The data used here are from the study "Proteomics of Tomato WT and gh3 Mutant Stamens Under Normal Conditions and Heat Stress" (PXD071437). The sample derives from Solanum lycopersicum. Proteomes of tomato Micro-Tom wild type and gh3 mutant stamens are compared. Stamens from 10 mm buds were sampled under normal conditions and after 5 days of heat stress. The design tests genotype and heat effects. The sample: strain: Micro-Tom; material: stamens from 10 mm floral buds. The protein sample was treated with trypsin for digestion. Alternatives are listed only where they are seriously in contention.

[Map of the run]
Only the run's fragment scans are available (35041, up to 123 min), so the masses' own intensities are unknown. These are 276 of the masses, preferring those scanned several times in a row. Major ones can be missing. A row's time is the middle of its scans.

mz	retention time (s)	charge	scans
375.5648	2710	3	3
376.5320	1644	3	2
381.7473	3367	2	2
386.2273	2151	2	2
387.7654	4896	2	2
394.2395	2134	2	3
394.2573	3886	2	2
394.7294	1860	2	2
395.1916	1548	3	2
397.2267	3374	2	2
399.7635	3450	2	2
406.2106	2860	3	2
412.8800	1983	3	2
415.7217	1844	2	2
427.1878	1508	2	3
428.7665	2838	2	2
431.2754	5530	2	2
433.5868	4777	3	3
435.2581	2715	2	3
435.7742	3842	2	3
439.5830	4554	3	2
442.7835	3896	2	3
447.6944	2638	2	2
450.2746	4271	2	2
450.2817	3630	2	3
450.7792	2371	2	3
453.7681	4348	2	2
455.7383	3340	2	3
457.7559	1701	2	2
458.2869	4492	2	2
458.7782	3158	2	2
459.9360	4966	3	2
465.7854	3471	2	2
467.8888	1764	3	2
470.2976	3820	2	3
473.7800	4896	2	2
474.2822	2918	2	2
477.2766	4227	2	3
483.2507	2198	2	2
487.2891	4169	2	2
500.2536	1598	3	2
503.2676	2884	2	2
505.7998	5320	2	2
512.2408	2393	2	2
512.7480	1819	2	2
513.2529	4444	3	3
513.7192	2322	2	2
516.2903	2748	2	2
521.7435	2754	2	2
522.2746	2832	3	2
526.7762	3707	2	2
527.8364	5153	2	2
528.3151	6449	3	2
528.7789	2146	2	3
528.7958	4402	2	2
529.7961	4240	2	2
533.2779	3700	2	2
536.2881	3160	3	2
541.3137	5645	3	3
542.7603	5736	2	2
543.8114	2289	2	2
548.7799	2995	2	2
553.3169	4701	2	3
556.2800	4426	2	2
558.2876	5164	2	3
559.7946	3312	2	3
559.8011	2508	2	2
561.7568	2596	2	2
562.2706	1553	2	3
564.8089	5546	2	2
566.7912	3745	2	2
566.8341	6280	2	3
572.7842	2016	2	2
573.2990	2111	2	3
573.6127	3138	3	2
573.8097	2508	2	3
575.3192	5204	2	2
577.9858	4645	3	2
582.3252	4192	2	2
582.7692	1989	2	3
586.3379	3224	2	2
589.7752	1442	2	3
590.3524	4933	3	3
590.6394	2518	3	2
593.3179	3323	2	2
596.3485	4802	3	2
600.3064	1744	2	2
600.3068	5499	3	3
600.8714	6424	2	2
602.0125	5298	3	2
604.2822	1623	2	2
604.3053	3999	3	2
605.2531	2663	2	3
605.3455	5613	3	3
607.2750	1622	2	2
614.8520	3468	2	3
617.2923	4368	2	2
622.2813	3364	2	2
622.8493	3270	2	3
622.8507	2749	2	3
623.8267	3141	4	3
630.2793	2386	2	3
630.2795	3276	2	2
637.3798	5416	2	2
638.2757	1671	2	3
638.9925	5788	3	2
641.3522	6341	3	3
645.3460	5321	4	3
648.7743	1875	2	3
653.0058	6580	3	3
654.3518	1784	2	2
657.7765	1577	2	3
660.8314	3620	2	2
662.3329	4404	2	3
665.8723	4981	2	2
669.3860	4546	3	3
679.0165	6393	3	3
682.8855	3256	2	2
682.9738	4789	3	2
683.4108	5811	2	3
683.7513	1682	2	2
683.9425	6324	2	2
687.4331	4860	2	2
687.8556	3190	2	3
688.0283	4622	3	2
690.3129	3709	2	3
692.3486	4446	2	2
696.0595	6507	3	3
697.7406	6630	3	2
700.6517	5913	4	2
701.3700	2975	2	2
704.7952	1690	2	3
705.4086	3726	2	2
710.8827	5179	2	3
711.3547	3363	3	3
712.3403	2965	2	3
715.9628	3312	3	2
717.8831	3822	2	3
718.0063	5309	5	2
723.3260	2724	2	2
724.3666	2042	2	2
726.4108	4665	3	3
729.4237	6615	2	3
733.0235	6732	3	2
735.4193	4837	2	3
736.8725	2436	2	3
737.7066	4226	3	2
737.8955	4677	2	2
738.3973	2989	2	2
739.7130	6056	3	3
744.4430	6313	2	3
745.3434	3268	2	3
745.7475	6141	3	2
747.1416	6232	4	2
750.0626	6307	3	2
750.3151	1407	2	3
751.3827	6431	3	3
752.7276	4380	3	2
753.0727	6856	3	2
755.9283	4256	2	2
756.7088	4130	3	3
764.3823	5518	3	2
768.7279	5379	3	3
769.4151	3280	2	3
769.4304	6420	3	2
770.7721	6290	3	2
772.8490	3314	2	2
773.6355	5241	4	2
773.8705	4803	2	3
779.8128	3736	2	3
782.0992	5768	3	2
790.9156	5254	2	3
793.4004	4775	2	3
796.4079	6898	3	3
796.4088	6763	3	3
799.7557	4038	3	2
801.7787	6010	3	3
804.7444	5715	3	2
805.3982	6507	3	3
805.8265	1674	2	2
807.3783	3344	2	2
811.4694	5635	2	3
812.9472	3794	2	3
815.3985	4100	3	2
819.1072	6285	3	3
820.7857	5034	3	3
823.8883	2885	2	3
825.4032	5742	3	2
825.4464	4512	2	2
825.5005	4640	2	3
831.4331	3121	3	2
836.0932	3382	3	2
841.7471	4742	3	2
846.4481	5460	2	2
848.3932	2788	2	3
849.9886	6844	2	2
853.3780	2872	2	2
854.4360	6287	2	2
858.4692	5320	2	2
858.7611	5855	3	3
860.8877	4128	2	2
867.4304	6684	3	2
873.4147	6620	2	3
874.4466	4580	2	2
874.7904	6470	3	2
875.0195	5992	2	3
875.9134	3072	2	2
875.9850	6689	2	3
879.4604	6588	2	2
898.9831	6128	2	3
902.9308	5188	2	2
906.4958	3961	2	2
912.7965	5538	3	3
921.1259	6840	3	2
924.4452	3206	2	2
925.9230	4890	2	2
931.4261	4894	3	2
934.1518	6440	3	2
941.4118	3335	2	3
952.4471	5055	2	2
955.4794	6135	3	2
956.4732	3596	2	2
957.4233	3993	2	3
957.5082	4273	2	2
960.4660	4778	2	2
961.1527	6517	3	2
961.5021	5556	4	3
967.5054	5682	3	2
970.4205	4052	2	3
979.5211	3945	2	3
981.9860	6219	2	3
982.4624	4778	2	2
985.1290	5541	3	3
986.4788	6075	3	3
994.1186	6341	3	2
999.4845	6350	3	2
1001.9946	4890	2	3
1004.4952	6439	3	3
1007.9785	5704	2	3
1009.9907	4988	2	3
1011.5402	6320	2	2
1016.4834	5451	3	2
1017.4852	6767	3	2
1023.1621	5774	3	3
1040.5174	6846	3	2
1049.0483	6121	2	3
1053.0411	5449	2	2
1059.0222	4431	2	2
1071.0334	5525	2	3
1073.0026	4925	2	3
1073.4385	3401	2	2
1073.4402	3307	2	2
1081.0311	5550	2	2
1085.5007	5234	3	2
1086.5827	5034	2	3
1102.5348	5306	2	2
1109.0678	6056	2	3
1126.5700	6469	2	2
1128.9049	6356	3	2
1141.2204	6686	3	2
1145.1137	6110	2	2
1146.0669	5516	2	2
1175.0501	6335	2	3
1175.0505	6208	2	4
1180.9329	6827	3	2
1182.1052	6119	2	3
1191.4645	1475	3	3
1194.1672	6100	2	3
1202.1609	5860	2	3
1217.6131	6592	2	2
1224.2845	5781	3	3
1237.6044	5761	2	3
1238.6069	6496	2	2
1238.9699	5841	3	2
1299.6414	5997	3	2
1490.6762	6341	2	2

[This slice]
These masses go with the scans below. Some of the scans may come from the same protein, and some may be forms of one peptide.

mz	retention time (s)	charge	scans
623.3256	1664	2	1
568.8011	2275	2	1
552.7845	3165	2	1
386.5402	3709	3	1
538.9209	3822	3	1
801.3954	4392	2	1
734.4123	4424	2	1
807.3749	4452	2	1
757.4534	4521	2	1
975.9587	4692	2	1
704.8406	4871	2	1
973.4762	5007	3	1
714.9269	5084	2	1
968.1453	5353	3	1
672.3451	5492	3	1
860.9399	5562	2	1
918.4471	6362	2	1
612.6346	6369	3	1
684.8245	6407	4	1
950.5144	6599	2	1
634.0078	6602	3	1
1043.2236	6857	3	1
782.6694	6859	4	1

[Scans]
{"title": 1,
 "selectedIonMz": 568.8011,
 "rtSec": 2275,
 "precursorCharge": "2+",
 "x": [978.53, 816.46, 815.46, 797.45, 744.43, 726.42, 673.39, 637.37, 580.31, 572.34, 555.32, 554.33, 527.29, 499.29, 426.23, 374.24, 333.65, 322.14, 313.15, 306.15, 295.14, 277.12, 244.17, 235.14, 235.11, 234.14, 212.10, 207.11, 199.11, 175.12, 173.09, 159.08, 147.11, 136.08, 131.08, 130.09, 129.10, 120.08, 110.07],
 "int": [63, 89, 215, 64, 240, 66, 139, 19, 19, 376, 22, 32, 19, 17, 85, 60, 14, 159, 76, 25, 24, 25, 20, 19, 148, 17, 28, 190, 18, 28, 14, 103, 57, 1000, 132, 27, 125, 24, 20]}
ID: SAYAATPTNLK, 99%
Protein: Dolichyl-diphosphooligosaccharide--protein glycosyltransferase subunit DAD1 (DAD1, Q9SMC4)
Identified fragments:
m/z 129.10: y1-H2O
m/z 130.09: y1-NH3
m/z 131.08: a2
m/z 136.08: immonium Y
m/z 147.11: y1
m/z 159.08: b2
m/z 173.09: internal AT
m/z 199.11: internal TP
m/z 207.11: internal AY-CO
m/z 235.11: internal AY
m/z 295.14: internal PTN-H2O
m/z 306.15: internal AYA
m/z 313.15: internal PTN
m/z 322.14: b3
m/z 374.24: y3
m/z 426.23: internal PTNL
m/z 554.33: y5-H2O
m/z 555.32: y5-NH3
m/z 572.34: y5
m/z 673.39: y6
m/z 726.42: y7-H2O
m/z 744.43: y7
m/z 797.45: y8-H2O
m/z 815.46: y8
m/z 978.53: y9

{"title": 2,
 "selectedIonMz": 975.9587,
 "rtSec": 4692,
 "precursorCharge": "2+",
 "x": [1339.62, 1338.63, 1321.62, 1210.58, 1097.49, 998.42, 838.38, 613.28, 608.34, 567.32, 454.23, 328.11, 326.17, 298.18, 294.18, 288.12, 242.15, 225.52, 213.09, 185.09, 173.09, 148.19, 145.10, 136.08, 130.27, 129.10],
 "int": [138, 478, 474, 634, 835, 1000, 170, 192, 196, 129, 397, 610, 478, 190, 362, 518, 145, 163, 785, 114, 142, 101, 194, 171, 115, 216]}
ID: TADPDIQLVC(cam)DDSNIFK, 99%
Protein: E2 ubiquitin-conjugating enzyme (A0A3Q7J1A7)
Identified fragments:
m/z 129.10: y1-H2O
m/z 145.10: a2
m/z 173.09: b2
m/z 185.09: internal DP-CO
m/z 213.09: internal DP
m/z 242.15: internal IQ
m/z 288.12: b3
m/z 294.18: y2
m/z 326.17: internal PDI
m/z 328.11: internal DPD
m/z 454.23: internal PDIQ
m/z 567.32: internal PDIQL
m/z 608.34: y5
m/z 613.28: b6
m/z 838.38: y7
m/z 998.42: y8
m/z 1097.49: y9
m/z 1210.58: y10
m/z 1321.62: y11-NH3
m/z 1338.63: y11

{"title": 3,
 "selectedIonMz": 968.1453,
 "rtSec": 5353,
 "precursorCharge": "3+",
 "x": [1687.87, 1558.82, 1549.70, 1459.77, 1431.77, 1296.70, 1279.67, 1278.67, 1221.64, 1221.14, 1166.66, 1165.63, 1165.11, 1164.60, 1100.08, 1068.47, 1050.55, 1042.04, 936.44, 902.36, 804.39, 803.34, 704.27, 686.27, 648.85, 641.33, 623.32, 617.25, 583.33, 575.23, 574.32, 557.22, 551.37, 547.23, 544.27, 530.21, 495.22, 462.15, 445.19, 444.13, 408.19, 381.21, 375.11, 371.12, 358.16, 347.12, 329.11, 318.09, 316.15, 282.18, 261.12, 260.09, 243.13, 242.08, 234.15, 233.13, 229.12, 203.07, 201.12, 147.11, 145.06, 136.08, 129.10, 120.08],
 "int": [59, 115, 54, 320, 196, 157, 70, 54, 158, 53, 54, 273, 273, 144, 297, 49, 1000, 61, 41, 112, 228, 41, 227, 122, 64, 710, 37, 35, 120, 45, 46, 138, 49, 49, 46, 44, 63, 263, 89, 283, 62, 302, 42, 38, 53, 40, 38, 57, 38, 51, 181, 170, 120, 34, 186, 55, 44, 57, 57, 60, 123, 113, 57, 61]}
ID: SGDSDLEVPIAIRPTSETVMYPYFSK, 99%
Protein: proline--tRNA ligase (LOC101260238, A0A3Q7HT73)
Identified fragments:
m/z 120.08: immonium F
m/z 129.10: y1-H2O
m/z 136.08: immonium Y
m/z 145.06: b2
m/z 147.11: y1
m/z 201.12: internal TV
m/z 203.07: internal DS
m/z 229.12: internal DL
m/z 233.13: internal YP-CO
m/z 234.15: y2
m/z 242.08: b3-H2O
m/z 243.13: internal LE
m/z 260.09: b3
m/z 261.12: internal YP
m/z 282.18: internal PIA
m/z 316.15: internal SDL
m/z 318.09: internal DSD
m/z 329.11: b4-H2O
m/z 347.12: b4
m/z 358.16: internal DLE
m/z 375.11: internal GDSD
m/z 381.21: y3
m/z 408.19: internal PYF
m/z 444.13: b5-H2O
m/z 445.19: internal SDLE
m/z 462.15: b5
m/z 495.22: internal PYFS
m/z 544.27: y4
m/z 547.23: a6
m/z 551.37: internal PIAIR
m/z 557.22: b6-H2O
m/z 575.23: b6
m/z 623.32: y5-H2O
m/z 641.33: y5
m/z 686.27: b7-H2O
m/z 704.27: b7
m/z 803.34: b8
m/z 804.39: y6
m/z 1042.04: y18-NH3(2+)
m/z 1050.55: y18(2+)
m/z 1100.08: y19(2+)
m/z 1164.60: y20(2+)
m/z 1165.11: y20(2+)+i
m/z 1221.14: y21(2+)

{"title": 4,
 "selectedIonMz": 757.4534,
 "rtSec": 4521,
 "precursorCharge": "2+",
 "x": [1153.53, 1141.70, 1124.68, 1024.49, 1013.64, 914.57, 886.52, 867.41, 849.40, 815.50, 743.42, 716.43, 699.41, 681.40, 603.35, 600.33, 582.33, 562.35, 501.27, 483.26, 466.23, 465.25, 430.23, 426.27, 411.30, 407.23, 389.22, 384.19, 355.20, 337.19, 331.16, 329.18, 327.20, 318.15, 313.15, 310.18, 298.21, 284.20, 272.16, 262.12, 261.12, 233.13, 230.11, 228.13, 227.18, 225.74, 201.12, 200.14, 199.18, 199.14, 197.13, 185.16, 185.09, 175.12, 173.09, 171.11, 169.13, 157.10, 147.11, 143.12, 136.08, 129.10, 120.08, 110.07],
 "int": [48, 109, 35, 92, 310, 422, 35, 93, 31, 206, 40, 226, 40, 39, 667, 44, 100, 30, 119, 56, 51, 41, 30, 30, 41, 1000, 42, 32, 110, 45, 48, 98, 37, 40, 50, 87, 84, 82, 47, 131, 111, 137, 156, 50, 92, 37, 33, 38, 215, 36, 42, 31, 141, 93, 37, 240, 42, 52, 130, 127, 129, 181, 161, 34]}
ID: VATTQVVVIPVPYK, 99%
Protein: proline--tRNA ligase (LOC101260238, A0A3Q7HT73)
Identified fragments:
m/z 129.10: y1-H2O
m/z 136.08: immonium Y
m/z 143.12: a2
m/z 147.11: y1
m/z 169.13: internal PV-CO
m/z 171.11: b2
m/z 173.09: internal AT
m/z 197.13: internal PV
m/z 199.14: internal VV
m/z 200.14: internal QV-CO
m/z 228.13: internal QV
m/z 230.11: internal TQ
m/z 233.13: internal PY-CO
m/z 261.12: internal PY
m/z 272.16: b3
m/z 298.21: internal VVV
m/z 310.18: y2
m/z 313.15: internal TTQ-H2O
m/z 327.20: internal QVV
m/z 329.18: internal TQV
m/z 331.16: internal TTQ
m/z 355.20: b4-H2O
m/z 389.22: y3-H2O
m/z 407.23: y3
m/z 411.30: internal VVVI
m/z 430.23: internal TTQV
m/z 483.26: b5-H2O
m/z 501.27: b5
m/z 582.33: b6-H2O
m/z 600.33: b6
m/z 603.35: y5
m/z 681.40: b7-H2O
m/z 699.41: b7
m/z 716.43: y6
m/z 815.50: y7
m/z 914.57: y8
m/z 1013.64: y9
m/z 1124.68: y10-NH3
m/z 1141.70: y10

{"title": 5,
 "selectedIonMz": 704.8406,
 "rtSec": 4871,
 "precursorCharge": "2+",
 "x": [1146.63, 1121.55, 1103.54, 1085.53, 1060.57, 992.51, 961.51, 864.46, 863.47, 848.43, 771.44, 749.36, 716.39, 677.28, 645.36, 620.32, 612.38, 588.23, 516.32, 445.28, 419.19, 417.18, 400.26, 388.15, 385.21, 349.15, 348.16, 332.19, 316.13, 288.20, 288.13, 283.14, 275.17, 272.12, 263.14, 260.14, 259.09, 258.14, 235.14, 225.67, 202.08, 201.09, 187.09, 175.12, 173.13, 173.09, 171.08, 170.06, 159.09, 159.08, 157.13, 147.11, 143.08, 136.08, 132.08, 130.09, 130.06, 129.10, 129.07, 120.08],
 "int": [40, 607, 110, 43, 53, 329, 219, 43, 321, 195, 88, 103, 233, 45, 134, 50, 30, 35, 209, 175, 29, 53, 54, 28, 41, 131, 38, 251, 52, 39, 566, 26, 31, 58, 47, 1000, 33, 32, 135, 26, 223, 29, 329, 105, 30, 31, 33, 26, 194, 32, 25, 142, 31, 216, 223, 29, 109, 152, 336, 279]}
ID: TWEEFAEALGQK, 99%
Protein: proline--tRNA ligase (LOC101260238, A0A3Q7HT73)
Identified fragments:
m/z 120.08: immonium F
m/z 129.10: y1-H2O
m/z 130.09: y1-NH3
m/z 147.11: y1
m/z 159.09: immonium W
m/z 173.09: internal AE-CO
m/z 201.09: internal AE
m/z 258.14: y2-NH3
m/z 259.09: internal EE
m/z 260.14: a2
m/z 272.12: internal AEA
m/z 275.17: y2
m/z 288.13: b2
m/z 316.13: internal WE
m/z 332.19: y3
m/z 348.16: internal EFA
m/z 385.21: internal AEAL
m/z 417.18: b3
m/z 419.19: internal FAEA
m/z 445.28: y4
m/z 516.32: y5
m/z 645.36: y6
m/z 716.39: y7
m/z 863.47: y8
m/z 992.51: y9
m/z 1103.54: y10-H2O
m/z 1121.55: y10
Likely interfering peptide: SNFVLVEIAC(cam)TR/2 at m/z 704.87, with y1 175.12, b2 202.08, b3 349.15, y5 620.32, y6 749.36, y7 848.43, y8 961.51, y9 1060.57

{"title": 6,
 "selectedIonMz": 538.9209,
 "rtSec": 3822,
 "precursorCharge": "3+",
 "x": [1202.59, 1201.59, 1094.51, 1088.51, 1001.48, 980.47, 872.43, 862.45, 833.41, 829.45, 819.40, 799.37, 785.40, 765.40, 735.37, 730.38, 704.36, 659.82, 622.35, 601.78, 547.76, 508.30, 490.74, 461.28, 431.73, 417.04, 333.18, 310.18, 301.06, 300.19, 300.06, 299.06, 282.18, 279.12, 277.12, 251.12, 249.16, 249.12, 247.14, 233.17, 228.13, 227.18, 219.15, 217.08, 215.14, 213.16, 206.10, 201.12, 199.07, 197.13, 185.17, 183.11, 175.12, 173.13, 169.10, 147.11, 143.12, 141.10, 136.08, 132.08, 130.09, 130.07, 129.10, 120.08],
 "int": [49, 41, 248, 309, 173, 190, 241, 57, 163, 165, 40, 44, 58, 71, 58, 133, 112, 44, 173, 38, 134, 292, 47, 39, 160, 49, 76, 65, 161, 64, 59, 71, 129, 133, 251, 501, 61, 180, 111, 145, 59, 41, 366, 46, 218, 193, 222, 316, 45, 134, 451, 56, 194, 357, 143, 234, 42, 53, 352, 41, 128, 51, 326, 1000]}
ID: MFEINFENEKGEK, 99%
Protein: proline--tRNA ligase (LOC101260238, A0A3Q7HT73)
Identified fragments:
m/z 120.08: immonium F
m/z 129.10: y1-H2O
m/z 130.09: y1-NH3
m/z 147.11: y1
m/z 251.12: a2
m/z 279.12: b2
m/z 333.18: y3
m/z 461.28: y4
m/z 490.74: y8(2+)
m/z 547.76: y9(2+)
m/z 659.82: y11-H2O(2+)
m/z 704.36: y6
m/z 833.41: y7
m/z 980.47: y8
m/z 1094.51: y9
Likely interfering peptide: IVSLLSESYNPHVR/3 at m/z 538.63, with y1 175.12, b2 213.16, b3 300.19, y4 508.30, y5 622.35, y6 785.40, y7 872.43, y8 1001.48, y9 1088.51, y10 1201.59

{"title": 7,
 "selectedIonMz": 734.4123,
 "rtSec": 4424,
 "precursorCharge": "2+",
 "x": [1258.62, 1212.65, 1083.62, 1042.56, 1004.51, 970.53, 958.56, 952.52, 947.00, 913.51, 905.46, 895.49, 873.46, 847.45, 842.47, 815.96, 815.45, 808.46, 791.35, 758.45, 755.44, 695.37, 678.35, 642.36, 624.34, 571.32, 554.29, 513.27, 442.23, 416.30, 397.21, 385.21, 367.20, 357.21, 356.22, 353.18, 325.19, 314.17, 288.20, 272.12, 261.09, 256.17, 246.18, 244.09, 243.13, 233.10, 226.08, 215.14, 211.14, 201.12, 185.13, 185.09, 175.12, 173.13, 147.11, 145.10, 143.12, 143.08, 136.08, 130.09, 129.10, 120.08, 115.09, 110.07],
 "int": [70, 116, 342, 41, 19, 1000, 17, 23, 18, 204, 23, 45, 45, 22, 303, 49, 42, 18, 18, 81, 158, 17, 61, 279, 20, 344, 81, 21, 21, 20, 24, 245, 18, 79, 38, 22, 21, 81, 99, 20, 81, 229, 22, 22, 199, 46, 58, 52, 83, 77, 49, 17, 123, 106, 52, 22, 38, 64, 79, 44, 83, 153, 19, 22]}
ID: AALEIGASLAPGELR, 99%
Protein: Protein SGT1 homolog (A0A3Q7FG90)
Identified fragments:
m/z 115.09: a2
m/z 143.08: b2
m/z 173.13: internal SL-CO
m/z 175.12: y1
m/z 185.13: internal AL
m/z 201.12: internal SL
m/z 215.14: internal LE-CO
m/z 243.13: internal LE
m/z 256.17: b3
m/z 288.20: y2
m/z 314.17: internal ALE
m/z 356.22: internal LEI
m/z 357.21: a4
m/z 367.20: b4-H2O
m/z 385.21: b4
m/z 397.21: internal PGEL
m/z 554.29: y5-NH3
m/z 571.32: y5
m/z 642.36: y6
m/z 695.37: b8-H2O
m/z 755.44: y7
m/z 808.46: b9-H2O
m/z 842.47: y8
m/z 913.51: y9
m/z 952.52: y10-H2O
m/z 970.53: y10
m/z 1083.62: y11
m/z 1212.65: y12

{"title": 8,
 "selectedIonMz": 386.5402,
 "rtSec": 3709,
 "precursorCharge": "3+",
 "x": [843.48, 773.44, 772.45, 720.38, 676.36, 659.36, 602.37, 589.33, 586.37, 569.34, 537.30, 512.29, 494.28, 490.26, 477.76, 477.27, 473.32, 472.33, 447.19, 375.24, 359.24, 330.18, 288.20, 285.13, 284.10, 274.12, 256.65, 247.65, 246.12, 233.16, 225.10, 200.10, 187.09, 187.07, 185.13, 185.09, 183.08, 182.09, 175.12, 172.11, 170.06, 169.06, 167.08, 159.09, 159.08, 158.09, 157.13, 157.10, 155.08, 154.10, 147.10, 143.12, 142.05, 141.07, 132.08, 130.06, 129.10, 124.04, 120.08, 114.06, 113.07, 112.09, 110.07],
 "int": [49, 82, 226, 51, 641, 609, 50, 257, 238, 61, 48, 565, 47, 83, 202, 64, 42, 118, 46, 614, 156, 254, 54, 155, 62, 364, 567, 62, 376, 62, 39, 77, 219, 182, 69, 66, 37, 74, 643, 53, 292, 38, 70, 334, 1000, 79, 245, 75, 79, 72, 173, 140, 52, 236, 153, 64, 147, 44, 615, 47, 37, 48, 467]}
ID: DAQALFHSLR, 99%
Protein: Dolichyl-diphosphooligosaccharide--protein glycosyltransferase subunit DAD1 (DAD1, Q9SMC4)
Identified fragments:
m/z 110.07: immonium H
m/z 112.09: immonium R-NH3
m/z 120.08: immonium F
m/z 157.13: internal AL-CO
m/z 158.09: y1-NH3
m/z 159.08: a2
m/z 169.06: b2-H2O
m/z 172.11: internal AQ-CO
m/z 175.12: y1
m/z 185.13: internal AL
m/z 187.07: b2
m/z 200.10: internal AQ
m/z 225.10: internal HS
m/z 247.65: y4-H2O(2+)
m/z 256.65: y4(2+)
m/z 285.13: internal FH
m/z 288.20: y2
m/z 330.18: y5(2+)
m/z 375.24: y3
m/z 477.27: y8-H2O(2+)
m/z 477.76: y8-NH3(2+)
m/z 512.29: y4
m/z 659.36: y5
m/z 772.45: y6
m/z 843.48: y7

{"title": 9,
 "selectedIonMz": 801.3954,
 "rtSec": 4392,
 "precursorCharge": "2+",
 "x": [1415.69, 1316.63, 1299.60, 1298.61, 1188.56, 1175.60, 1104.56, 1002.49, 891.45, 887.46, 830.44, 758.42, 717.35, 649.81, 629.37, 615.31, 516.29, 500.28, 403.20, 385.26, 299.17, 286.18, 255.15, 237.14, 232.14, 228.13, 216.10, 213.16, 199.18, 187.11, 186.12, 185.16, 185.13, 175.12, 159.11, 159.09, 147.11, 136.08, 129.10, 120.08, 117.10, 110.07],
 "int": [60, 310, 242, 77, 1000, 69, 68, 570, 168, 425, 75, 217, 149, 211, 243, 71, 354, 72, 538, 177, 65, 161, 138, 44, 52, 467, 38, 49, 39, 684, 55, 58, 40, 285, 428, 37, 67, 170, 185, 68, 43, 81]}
ID: SVVQWDEEIIGNGR, 90%
Protein: E2 ubiquitin-conjugating enzyme (A0A3Q7J1A7)
Identified fragments:
m/z 159.09: immonium W
m/z 159.11: a2
m/z 175.12: y1
m/z 187.11: b2
m/z 228.13: internal VQ
m/z 232.14: y2
m/z 286.18: b3
m/z 403.20: y4
m/z 516.29: y5
m/z 629.37: y6
m/z 649.81: y11-H2O(2+)
m/z 758.42: y7
m/z 887.46: y8
m/z 1002.49: y9
m/z 1188.56: y10
m/z 1298.61: y11-H2O
m/z 1299.60: y11-NH3
m/z 1316.63: y11
m/z 1415.69: y12

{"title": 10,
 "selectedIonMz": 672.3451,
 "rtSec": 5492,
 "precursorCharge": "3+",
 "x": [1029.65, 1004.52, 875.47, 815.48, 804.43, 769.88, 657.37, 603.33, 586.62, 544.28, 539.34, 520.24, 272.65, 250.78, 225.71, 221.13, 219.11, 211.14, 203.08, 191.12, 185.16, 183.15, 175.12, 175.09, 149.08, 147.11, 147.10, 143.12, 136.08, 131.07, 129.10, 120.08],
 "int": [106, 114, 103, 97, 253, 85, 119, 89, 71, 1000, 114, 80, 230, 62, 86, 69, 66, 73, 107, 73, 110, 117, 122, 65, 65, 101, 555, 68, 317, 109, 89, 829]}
ID: FAGGLYTTTVEAFIPNTGR, 90%
Protein: proline--tRNA ligase (LOC101260238, A0A3Q7HT73)
Identified fragments:
m/z 120.08: immonium F
m/z 136.08: immonium Y
m/z 175.12: y1
m/z 183.15: internal IP-CO
m/z 191.12: a2
m/z 211.14: internal IP
m/z 219.11: b2
m/z 272.65: y5(2+)
m/z 544.28: y5
m/z 657.37: y6
m/z 804.43: y7
m/z 875.47: y8
m/z 1004.52: y9

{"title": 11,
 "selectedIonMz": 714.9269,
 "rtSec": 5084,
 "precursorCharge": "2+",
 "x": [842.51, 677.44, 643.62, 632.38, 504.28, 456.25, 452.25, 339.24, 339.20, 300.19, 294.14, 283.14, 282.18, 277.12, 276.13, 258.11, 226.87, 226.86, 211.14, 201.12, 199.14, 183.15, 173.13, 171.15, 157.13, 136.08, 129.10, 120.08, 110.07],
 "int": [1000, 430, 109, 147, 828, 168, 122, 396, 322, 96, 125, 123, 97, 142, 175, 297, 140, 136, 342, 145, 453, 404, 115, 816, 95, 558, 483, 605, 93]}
ID: VVTSSIPIKPLQF, 99%
Protein: E2 ubiquitin-conjugating enzyme (A0A3Q7J1A7)
Identified fragments:
m/z 120.08: immonium F
m/z 171.15: a2
m/z 173.13: internal VT-CO
m/z 183.15: internal IP-CO
m/z 199.14: b2
m/z 201.12: internal VT
m/z 211.14: internal IP
m/z 276.13: y2-H2O
m/z 277.12: y2-NH3
m/z 282.18: b3-H2O
m/z 294.14: y2
m/z 300.19: b3
m/z 339.20: internal PLQ
m/z 339.24: internal PIK
m/z 456.25: b5-H2O
m/z 504.28: y4
m/z 632.38: y5
m/z 677.44: internal PIKPLQ
m/z 842.51: y7

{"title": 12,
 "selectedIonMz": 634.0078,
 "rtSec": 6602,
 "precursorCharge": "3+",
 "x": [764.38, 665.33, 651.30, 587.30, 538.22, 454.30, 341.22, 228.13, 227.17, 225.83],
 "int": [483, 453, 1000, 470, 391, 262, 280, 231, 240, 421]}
ID: EGPVTQALLNLILEDM(ox)K, 60%
Protein: E2 ubiquitin-conjugating enzyme (A0A3Q7J1A7), if the peptide is right
Identified fragments:
m/z 227.17: internal LL
m/z 228.13: internal LN
m/z 341.22: internal LLN
m/z 454.30: internal LLNL
m/z 538.22: y4
m/z 651.30: y5
m/z 665.33: b7-H2O
m/z 764.38: y6

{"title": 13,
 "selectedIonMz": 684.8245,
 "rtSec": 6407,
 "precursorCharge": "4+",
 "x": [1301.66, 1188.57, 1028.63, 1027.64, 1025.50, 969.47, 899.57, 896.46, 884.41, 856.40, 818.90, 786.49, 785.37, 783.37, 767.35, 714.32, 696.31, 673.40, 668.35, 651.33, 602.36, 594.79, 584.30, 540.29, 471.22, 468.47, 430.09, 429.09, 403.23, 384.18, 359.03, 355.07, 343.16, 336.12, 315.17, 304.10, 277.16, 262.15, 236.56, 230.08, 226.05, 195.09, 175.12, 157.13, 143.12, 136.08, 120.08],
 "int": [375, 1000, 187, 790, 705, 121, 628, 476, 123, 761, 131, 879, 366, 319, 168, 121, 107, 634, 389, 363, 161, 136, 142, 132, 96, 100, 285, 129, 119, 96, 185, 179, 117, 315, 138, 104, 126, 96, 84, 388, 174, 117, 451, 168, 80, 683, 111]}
ID: GHGVFDTAAIMDGYLYELDQHLDR, 99%
Protein: E2 ubiquitin-conjugating enzyme (A0A3Q7J1A7)
Identified fragments:
m/z 120.08: immonium F
m/z 136.08: immonium Y
m/z 175.12: y1
m/z 195.09: b2
m/z 277.16: internal YL
m/z 304.10: internal MDG
m/z 336.12: internal DGY
m/z 384.18: b8-H2O(2+)
m/z 403.23: y3
m/z 540.29: y4
m/z 594.79: y9(2+)
m/z 651.33: y10(2+)
m/z 668.35: y5
m/z 696.31: b7-H2O
m/z 714.32: b7
m/z 767.35: b8-H2O
m/z 783.37: y6
m/z 785.37: b8
m/z 818.90: y13(2+)
m/z 856.40: b9
m/z 884.41: y14(2+)
m/z 896.46: y7
m/z 969.47: b10
m/z 1025.50: y8
m/z 1188.57: y9
m/z 1301.66: y10

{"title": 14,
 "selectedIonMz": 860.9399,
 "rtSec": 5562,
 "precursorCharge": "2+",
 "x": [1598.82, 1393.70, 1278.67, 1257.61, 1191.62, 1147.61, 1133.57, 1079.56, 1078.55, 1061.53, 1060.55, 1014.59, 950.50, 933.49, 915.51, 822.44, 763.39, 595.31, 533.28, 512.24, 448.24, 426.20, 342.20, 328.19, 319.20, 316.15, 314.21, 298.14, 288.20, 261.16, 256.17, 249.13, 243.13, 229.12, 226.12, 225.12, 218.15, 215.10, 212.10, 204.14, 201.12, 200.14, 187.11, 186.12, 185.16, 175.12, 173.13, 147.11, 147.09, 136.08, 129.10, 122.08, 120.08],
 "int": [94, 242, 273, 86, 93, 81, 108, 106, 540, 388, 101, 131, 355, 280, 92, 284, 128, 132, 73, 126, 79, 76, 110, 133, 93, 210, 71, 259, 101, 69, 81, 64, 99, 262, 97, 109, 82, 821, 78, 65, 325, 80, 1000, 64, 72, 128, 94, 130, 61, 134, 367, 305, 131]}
ID: DVLDSIQQNLFETAK, 99%
Protein: proline--tRNA ligase (LOC101260238, A0A3Q7HT73)
Identified fragments:
m/z 120.08: immonium F
m/z 129.10: y1-H2O
m/z 147.11: y1
m/z 187.11: a2
m/z 200.14: y2-H2O
m/z 201.12: y2-NH3
m/z 215.10: b2
m/z 218.15: y2
m/z 229.12: internal LD
m/z 261.16: internal LF
m/z 298.14: internal LDS-H2O
m/z 316.15: internal LDS
m/z 319.20: y3
m/z 328.19: b3
m/z 448.24: y4
m/z 512.24: b5-H2O
m/z 595.31: y5
m/z 822.44: y7
m/z 950.50: y8
m/z 1060.55: y9-H2O
m/z 1061.53: y9-NH3
m/z 1078.55: y9
m/z 1191.62: y10
m/z 1278.67: y11
m/z 1393.70: y12

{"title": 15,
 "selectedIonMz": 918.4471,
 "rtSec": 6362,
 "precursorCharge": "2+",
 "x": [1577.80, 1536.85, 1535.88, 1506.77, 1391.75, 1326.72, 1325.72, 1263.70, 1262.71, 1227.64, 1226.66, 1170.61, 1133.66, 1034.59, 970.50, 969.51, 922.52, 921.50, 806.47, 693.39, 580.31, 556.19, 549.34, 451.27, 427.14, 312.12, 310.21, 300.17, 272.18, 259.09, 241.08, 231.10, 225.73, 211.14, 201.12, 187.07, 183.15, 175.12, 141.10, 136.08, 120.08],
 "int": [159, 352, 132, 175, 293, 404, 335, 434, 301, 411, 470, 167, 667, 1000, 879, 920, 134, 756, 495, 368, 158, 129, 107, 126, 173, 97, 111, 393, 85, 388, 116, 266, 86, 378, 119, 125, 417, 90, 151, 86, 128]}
ID: EEADEEVLDILELYR, 99%
Protein: proline--tRNA ligase (LOC101260238, A0A3Q7HT73)
Identified fragments:
m/z 136.08: immonium Y
m/z 175.12: y1
m/z 187.07: internal AD
m/z 231.10: a2
m/z 241.08: b2-H2O
m/z 259.09: b2
m/z 312.12: b3-H2O
m/z 427.14: b4-H2O
m/z 451.27: y3
m/z 556.19: b5-H2O
m/z 580.31: y4
m/z 693.39: y5
m/z 806.47: y6
m/z 921.50: y7
m/z 1034.59: y8
m/z 1133.66: y9
m/z 1262.71: y10
m/z 1263.70: y10+i
m/z 1391.75: y11
m/z 1506.77: y12
m/z 1577.80: y13

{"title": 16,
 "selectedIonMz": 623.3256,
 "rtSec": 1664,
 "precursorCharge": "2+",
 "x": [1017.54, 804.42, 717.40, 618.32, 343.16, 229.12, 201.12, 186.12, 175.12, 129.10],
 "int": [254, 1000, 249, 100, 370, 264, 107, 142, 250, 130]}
ID: VENVSVEDAKR, 99%
Protein: E2 ubiquitin-conjugating enzyme (A0A3Q7J1A7)
Identified fragments:
m/z 175.12: y1
m/z 201.12: a2
m/z 229.12: b2
m/z 343.16: b3
m/z 618.32: y5
m/z 717.40: y6
m/z 804.42: y7
m/z 1017.54: y9

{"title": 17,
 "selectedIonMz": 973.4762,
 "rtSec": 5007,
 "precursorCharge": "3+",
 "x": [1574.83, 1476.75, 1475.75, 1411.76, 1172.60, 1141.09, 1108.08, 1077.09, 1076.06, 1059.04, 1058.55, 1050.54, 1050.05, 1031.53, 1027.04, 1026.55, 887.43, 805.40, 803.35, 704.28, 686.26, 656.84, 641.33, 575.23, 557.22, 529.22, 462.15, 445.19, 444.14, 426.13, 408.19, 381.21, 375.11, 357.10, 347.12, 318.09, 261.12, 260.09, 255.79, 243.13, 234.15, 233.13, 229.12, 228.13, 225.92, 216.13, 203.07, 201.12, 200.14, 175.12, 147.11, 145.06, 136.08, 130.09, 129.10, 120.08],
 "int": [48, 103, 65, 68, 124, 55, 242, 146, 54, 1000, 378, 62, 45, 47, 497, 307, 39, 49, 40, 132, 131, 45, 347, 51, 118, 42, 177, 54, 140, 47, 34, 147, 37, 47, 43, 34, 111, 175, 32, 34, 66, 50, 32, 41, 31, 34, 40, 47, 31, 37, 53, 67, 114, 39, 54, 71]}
Against scan 3, the neutral mass is about 15.99 Da heavier. Shared peaks include scan 3's b4, b5, b6, b7, y1, y2, y3 and y5. Moved by the same mass, divided by the ion's charge: scan 3's y18(2+) to 1058.55, y19(2+) to 1108.08, y20(2+) to 1172.60.
ID: SGDSDLEVPIAIRPTSETVM(ox)YPYFSK, 90%
Protein: proline--tRNA ligase (LOC101260238, A0A3Q7HT73)
Identified fragments:
m/z 120.08: immonium F
m/z 129.10: y1-H2O
m/z 130.09: y1-NH3
m/z 136.08: immonium Y
m/z 145.06: b2
m/z 147.11: y1
m/z 201.12: internal TV
m/z 203.07: internal DS
m/z 216.13: y2-H2O
m/z 229.12: internal DL
m/z 233.13: internal YP-CO
m/z 234.15: y2
m/z 243.13: internal LE
m/z 260.09: b3
m/z 261.12: internal YP
m/z 318.09: internal DSD
m/z 347.12: b4
m/z 375.11: internal GDSD
m/z 381.21: y3
m/z 408.19: internal PYF
m/z 444.14: b5-H2O
m/z 445.19: internal SDLE
m/z 462.15: b5
m/z 557.22: b6-H2O
m/z 575.23: b6
m/z 641.33: y5
m/z 686.26: b7-H2O
m/z 704.28: b7
m/z 887.43: y7-CH4SO
m/z 1026.55: y18-CH4SO(2+)
m/z 1027.04: y18-CH4SO(2+)+i
m/z 1058.55: y18(2+)
m/z 1108.08: y19(2+)
m/z 1172.60: y20(2+)

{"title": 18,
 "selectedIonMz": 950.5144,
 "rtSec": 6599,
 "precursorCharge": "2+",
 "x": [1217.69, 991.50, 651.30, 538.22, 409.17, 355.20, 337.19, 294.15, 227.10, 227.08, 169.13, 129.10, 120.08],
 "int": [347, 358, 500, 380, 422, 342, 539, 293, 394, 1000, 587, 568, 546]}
ID: EGPVTQALLNLILEDM(ox)K, 90%
Protein: E2 ubiquitin-conjugating enzyme (A0A3Q7J1A7)
Identified fragments:
m/z 129.10: y1-H2O
m/z 294.15: y2
m/z 355.20: internal GPVT
m/z 409.17: y3
m/z 538.22: y4
m/z 651.30: y5
m/z 991.50: y8
m/z 1217.69: y10

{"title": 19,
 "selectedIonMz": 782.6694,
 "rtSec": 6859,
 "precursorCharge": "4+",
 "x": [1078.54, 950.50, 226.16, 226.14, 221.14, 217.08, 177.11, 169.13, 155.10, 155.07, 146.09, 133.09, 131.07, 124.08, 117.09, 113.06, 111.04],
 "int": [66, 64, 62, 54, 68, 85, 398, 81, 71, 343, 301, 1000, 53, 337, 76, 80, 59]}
ID: TDIPVANLVEQVKDVLDSIQQNLFETAK, 60%
Protein: proline--tRNA ligase (LOC101260238, A0A3Q7HT73), if the peptide is right
Identified fragments:
m/z 217.08: b2
m/z 950.50: y8
m/z 1078.54: y9

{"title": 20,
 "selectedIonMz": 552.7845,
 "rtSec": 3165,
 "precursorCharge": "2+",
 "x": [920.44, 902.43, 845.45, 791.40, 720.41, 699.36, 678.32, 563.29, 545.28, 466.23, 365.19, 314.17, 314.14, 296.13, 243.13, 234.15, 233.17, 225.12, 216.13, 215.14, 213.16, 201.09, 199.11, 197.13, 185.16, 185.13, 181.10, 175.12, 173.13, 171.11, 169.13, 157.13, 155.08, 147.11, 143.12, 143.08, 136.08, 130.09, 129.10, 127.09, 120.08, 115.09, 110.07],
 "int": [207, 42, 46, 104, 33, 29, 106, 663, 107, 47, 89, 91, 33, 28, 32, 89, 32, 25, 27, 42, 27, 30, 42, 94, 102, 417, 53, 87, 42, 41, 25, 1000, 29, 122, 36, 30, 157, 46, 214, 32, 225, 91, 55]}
ID: AIELDPTMSK, 99%
Protein: Protein SGT1 homolog (A0A3Q7FG90)
Identified fragments:
m/z 129.10: y1-H2O
m/z 130.09: y1-NH3
m/z 147.11: y1
m/z 157.13: a2
m/z 171.11: internal PT-CO
m/z 181.10: internal PT-H2O
m/z 185.13: b2
m/z 199.11: internal PT
m/z 215.14: internal IE-CO
m/z 216.13: y2-H2O
m/z 225.12: internal IE-H2O
m/z 234.15: y2
m/z 243.13: internal IE
m/z 296.13: internal DPT-H2O
m/z 314.14: internal DPT
m/z 314.17: b3
m/z 365.19: y3
m/z 466.23: y4
m/z 545.28: y5-H2O
m/z 563.29: y5
m/z 678.32: y6
m/z 791.40: y7
m/z 902.43: y8-H2O
m/z 920.44: y8

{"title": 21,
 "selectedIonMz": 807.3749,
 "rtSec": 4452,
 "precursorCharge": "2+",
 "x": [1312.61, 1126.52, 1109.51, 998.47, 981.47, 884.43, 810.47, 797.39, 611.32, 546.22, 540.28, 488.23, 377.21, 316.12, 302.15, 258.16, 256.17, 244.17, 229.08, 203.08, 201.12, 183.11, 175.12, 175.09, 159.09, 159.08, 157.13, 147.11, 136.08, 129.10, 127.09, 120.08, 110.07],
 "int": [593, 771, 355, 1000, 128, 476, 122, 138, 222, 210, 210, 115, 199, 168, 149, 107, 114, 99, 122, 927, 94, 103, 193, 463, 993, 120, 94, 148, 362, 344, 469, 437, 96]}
ID: AMVWQNSWAYTTR, 90%
Protein: proline--tRNA ligase (LOC101260238, A0A3Q7HT73)
Identified fragments:
m/z 136.08: immonium Y
m/z 159.09: immonium W
m/z 175.09: a2
m/z 175.12: y1
m/z 203.08: b2
m/z 258.16: y2-H2O
m/z 302.15: b3
m/z 377.21: y3
m/z 488.23: b4
m/z 540.28: y4
m/z 611.32: y5
m/z 797.39: y6
m/z 884.43: y7
m/z 998.47: y8
m/z 1109.51: y9-NH3
m/z 1126.52: y9
m/z 1312.61: y10

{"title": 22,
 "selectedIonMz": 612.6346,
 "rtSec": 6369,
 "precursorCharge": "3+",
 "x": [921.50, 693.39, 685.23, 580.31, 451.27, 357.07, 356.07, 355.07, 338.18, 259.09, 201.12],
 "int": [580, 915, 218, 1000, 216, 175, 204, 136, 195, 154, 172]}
The same neutral mass as scan 15, at another charge and at about the same time. Recurring here: that scan's b2, y3, y4, y5 and y7.
ID: EEADEEVLDILELYR, 90%
Protein: proline--tRNA ligase (LOC101260238, A0A3Q7HT73)
Identified fragments:
m/z 259.09: b2
m/z 338.18: y2
m/z 451.27: y3
m/z 580.31: y4
m/z 685.23: b6-H2O
m/z 693.39: y5
m/z 921.50: y7

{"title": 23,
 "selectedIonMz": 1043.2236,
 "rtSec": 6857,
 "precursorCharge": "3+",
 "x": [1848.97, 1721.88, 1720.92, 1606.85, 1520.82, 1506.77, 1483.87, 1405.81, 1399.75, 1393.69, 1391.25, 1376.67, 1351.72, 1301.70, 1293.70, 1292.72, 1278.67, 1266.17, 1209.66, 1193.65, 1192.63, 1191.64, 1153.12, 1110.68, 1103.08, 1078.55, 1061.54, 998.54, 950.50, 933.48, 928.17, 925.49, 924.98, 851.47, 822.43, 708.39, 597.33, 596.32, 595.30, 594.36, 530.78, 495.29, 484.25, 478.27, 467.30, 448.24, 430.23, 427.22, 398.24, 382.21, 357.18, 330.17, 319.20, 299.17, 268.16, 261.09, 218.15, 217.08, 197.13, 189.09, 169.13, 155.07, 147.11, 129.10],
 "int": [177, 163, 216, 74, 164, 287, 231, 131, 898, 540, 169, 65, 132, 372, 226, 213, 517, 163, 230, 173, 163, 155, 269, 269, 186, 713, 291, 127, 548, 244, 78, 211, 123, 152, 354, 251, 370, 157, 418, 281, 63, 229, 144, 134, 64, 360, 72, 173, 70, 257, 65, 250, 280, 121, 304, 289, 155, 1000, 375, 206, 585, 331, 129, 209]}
Against scan 14, this peptide measures about 1406.78 Da heavier. Recurring here: that scan's y4, y5, y7, y8, y9, y10, y11 and y12.
ID: TDIPVANLVEQVKDVLDSIQQNLFETAK, 99%
Protein: proline--tRNA ligase (LOC101260238, A0A3Q7HT73)
Identified fragments:
m/z 129.10: y1-H2O
m/z 147.11: y1
m/z 169.13: internal PV-CO
m/z 189.09: a2
m/z 197.13: internal PV
m/z 217.08: b2
m/z 218.15: y2
m/z 268.16: internal PVA
m/z 299.17: internal ANL
m/z 319.20: y3
m/z 330.17: b3
m/z 357.18: internal VEQ
m/z 382.21: internal PVAN
m/z 398.24: internal VANL
m/z 427.22: b4
m/z 430.23: y4-H2O
m/z 448.24: y4
m/z 495.29: internal PVANL
m/z 530.78: y9-H2O(2+)
m/z 594.36: internal PVANLV
m/z 595.30: y5
m/z 596.32: y10(2+)
m/z 597.33: b6
m/z 708.39: y6
m/z 822.43: y7
m/z 924.98: y16(2+)
m/z 925.49: b17(2+)
m/z 933.48: y8-NH3
m/z 950.50: y8
m/z 1061.54: y9-NH3
m/z 1078.55: y9
m/z 1103.08: y19(2+)
m/z 1191.64: y10
m/z 1192.63: y10+i
m/z 1266.17: y22(2+)
m/z 1278.67: y11
m/z 1301.70: y23(2+)
m/z 1376.67: y12-NH3
m/z 1391.25: y25-NH3(2+)
m/z 1393.69: y12
m/z 1399.75: y25(2+)
m/z 1506.77: y13
m/z 1848.97: y16

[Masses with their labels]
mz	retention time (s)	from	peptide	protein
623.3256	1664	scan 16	VENVSVEDAKR	E2 ubiquitin-conjugating enzyme (A0A3Q7J1A7)
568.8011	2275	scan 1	SAYAATPTNLK	DAD1
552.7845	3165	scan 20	AIELDPTMSK	Protein SGT1 homolog (A0A3Q7FG90)
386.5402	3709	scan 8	DAQALFHSLR	DAD1
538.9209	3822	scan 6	MFEINFENEKGEK	proline--tRNA ligase (A0A3Q7HT73)
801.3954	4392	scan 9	SVVQWDEEIIGNGR	E2 ubiquitin-conjugating enzyme (A0A3Q7J1A7)
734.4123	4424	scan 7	AALEIGASLAPGELR	Protein SGT1 homolog (A0A3Q7FG90)
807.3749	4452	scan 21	AMVWQNSWAYTTR	proline--tRNA ligase (A0A3Q7HT73)
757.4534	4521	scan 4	VATTQVVVIPVPYK	proline--tRNA ligase (A0A3Q7HT73)
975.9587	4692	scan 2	TADPDIQLVC(cam)DDSNIFK	E2 ubiquitin-conjugating enzyme (A0A3Q7J1A7)
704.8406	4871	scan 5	TWEEFAEALGQK	proline--tRNA ligase (A0A3Q7HT73)
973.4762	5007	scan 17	SGDSDLEVPIAIRPTSETVM(ox)YPYFSK	proline--tRNA ligase (A0A3Q7HT73)
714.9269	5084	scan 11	VVTSSIPIKPLQF	E2 ubiquitin-conjugating enzyme (A0A3Q7J1A7)
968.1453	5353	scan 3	SGDSDLEVPIAIRPTSETVMYPYFSK	proline--tRNA ligase (A0A3Q7HT73)
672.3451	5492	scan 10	FAGGLYTTTVEAFIPNTGR	proline--tRNA ligase (A0A3Q7HT73)
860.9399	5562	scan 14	DVLDSIQQNLFETAK	proline--tRNA ligase (A0A3Q7HT73)
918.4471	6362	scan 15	EEADEEVLDILELYR	proline--tRNA ligase (A0A3Q7HT73)
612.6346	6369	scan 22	EEADEEVLDILELYR	proline--tRNA ligase (A0A3Q7HT73)
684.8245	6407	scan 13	GHGVFDTAAIMDGYLYELDQHLDR	E2 ubiquitin-conjugating enzyme (A0A3Q7J1A7)
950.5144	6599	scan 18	EGPVTQALLNLILEDM(ox)K	E2 ubiquitin-conjugating enzyme (A0A3Q7J1A7)
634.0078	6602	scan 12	EGPVTQALLNLILEDM(ox)K (uncertain)	E2 ubiquitin-conjugating enzyme (A0A3Q7J1A7), if the peptide is right
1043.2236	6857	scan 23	TDIPVANLVEQVKDVLDSIQQNLFETAK	proline--tRNA ligase (A0A3Q7HT73)
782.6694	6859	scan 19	TDIPVANLVEQVKDVLDSIQQNLFETAK (uncertain)	proline--tRNA ligase (A0A3Q7HT73), if the peptide is right

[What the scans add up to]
- Scans 1 and 8: 2 peptides of Dolichyl-diphosphooligosaccharide--protein glycosyltransferase subunit DAD1 (DAD1, Q9SMC4). These scans cover residues 9-29 of its 116 residues.
- Scans 2, 9, 11, 13, 16 and 18: 6 peptides of E2 ubiquitin-conjugating enzyme (A0A3Q7J1A7). These scans cover residues 145-168, 246-258, 345-355, 370-400 and 1202-1218 of its 1339 residues. Scan 12 may belong here too.
- Scans 3, 4, 5, 6, 10, 14, 15, 17, 21, 22 and 23: 9 peptides of proline--tRNA ligase (LOC101260238, A0A3Q7HT73). These scans cover residues 125-150, 198-212, 234-252, 269-294, 315-328, 402-429 and 441-452 of its 515 residues. Scan 19 may belong here too.
- Scans 7 and 20: 2 peptides of Protein SGT1 homolog (A0A3Q7FG90). These scans cover residues 62-71 and 91-105 of its 378 residues.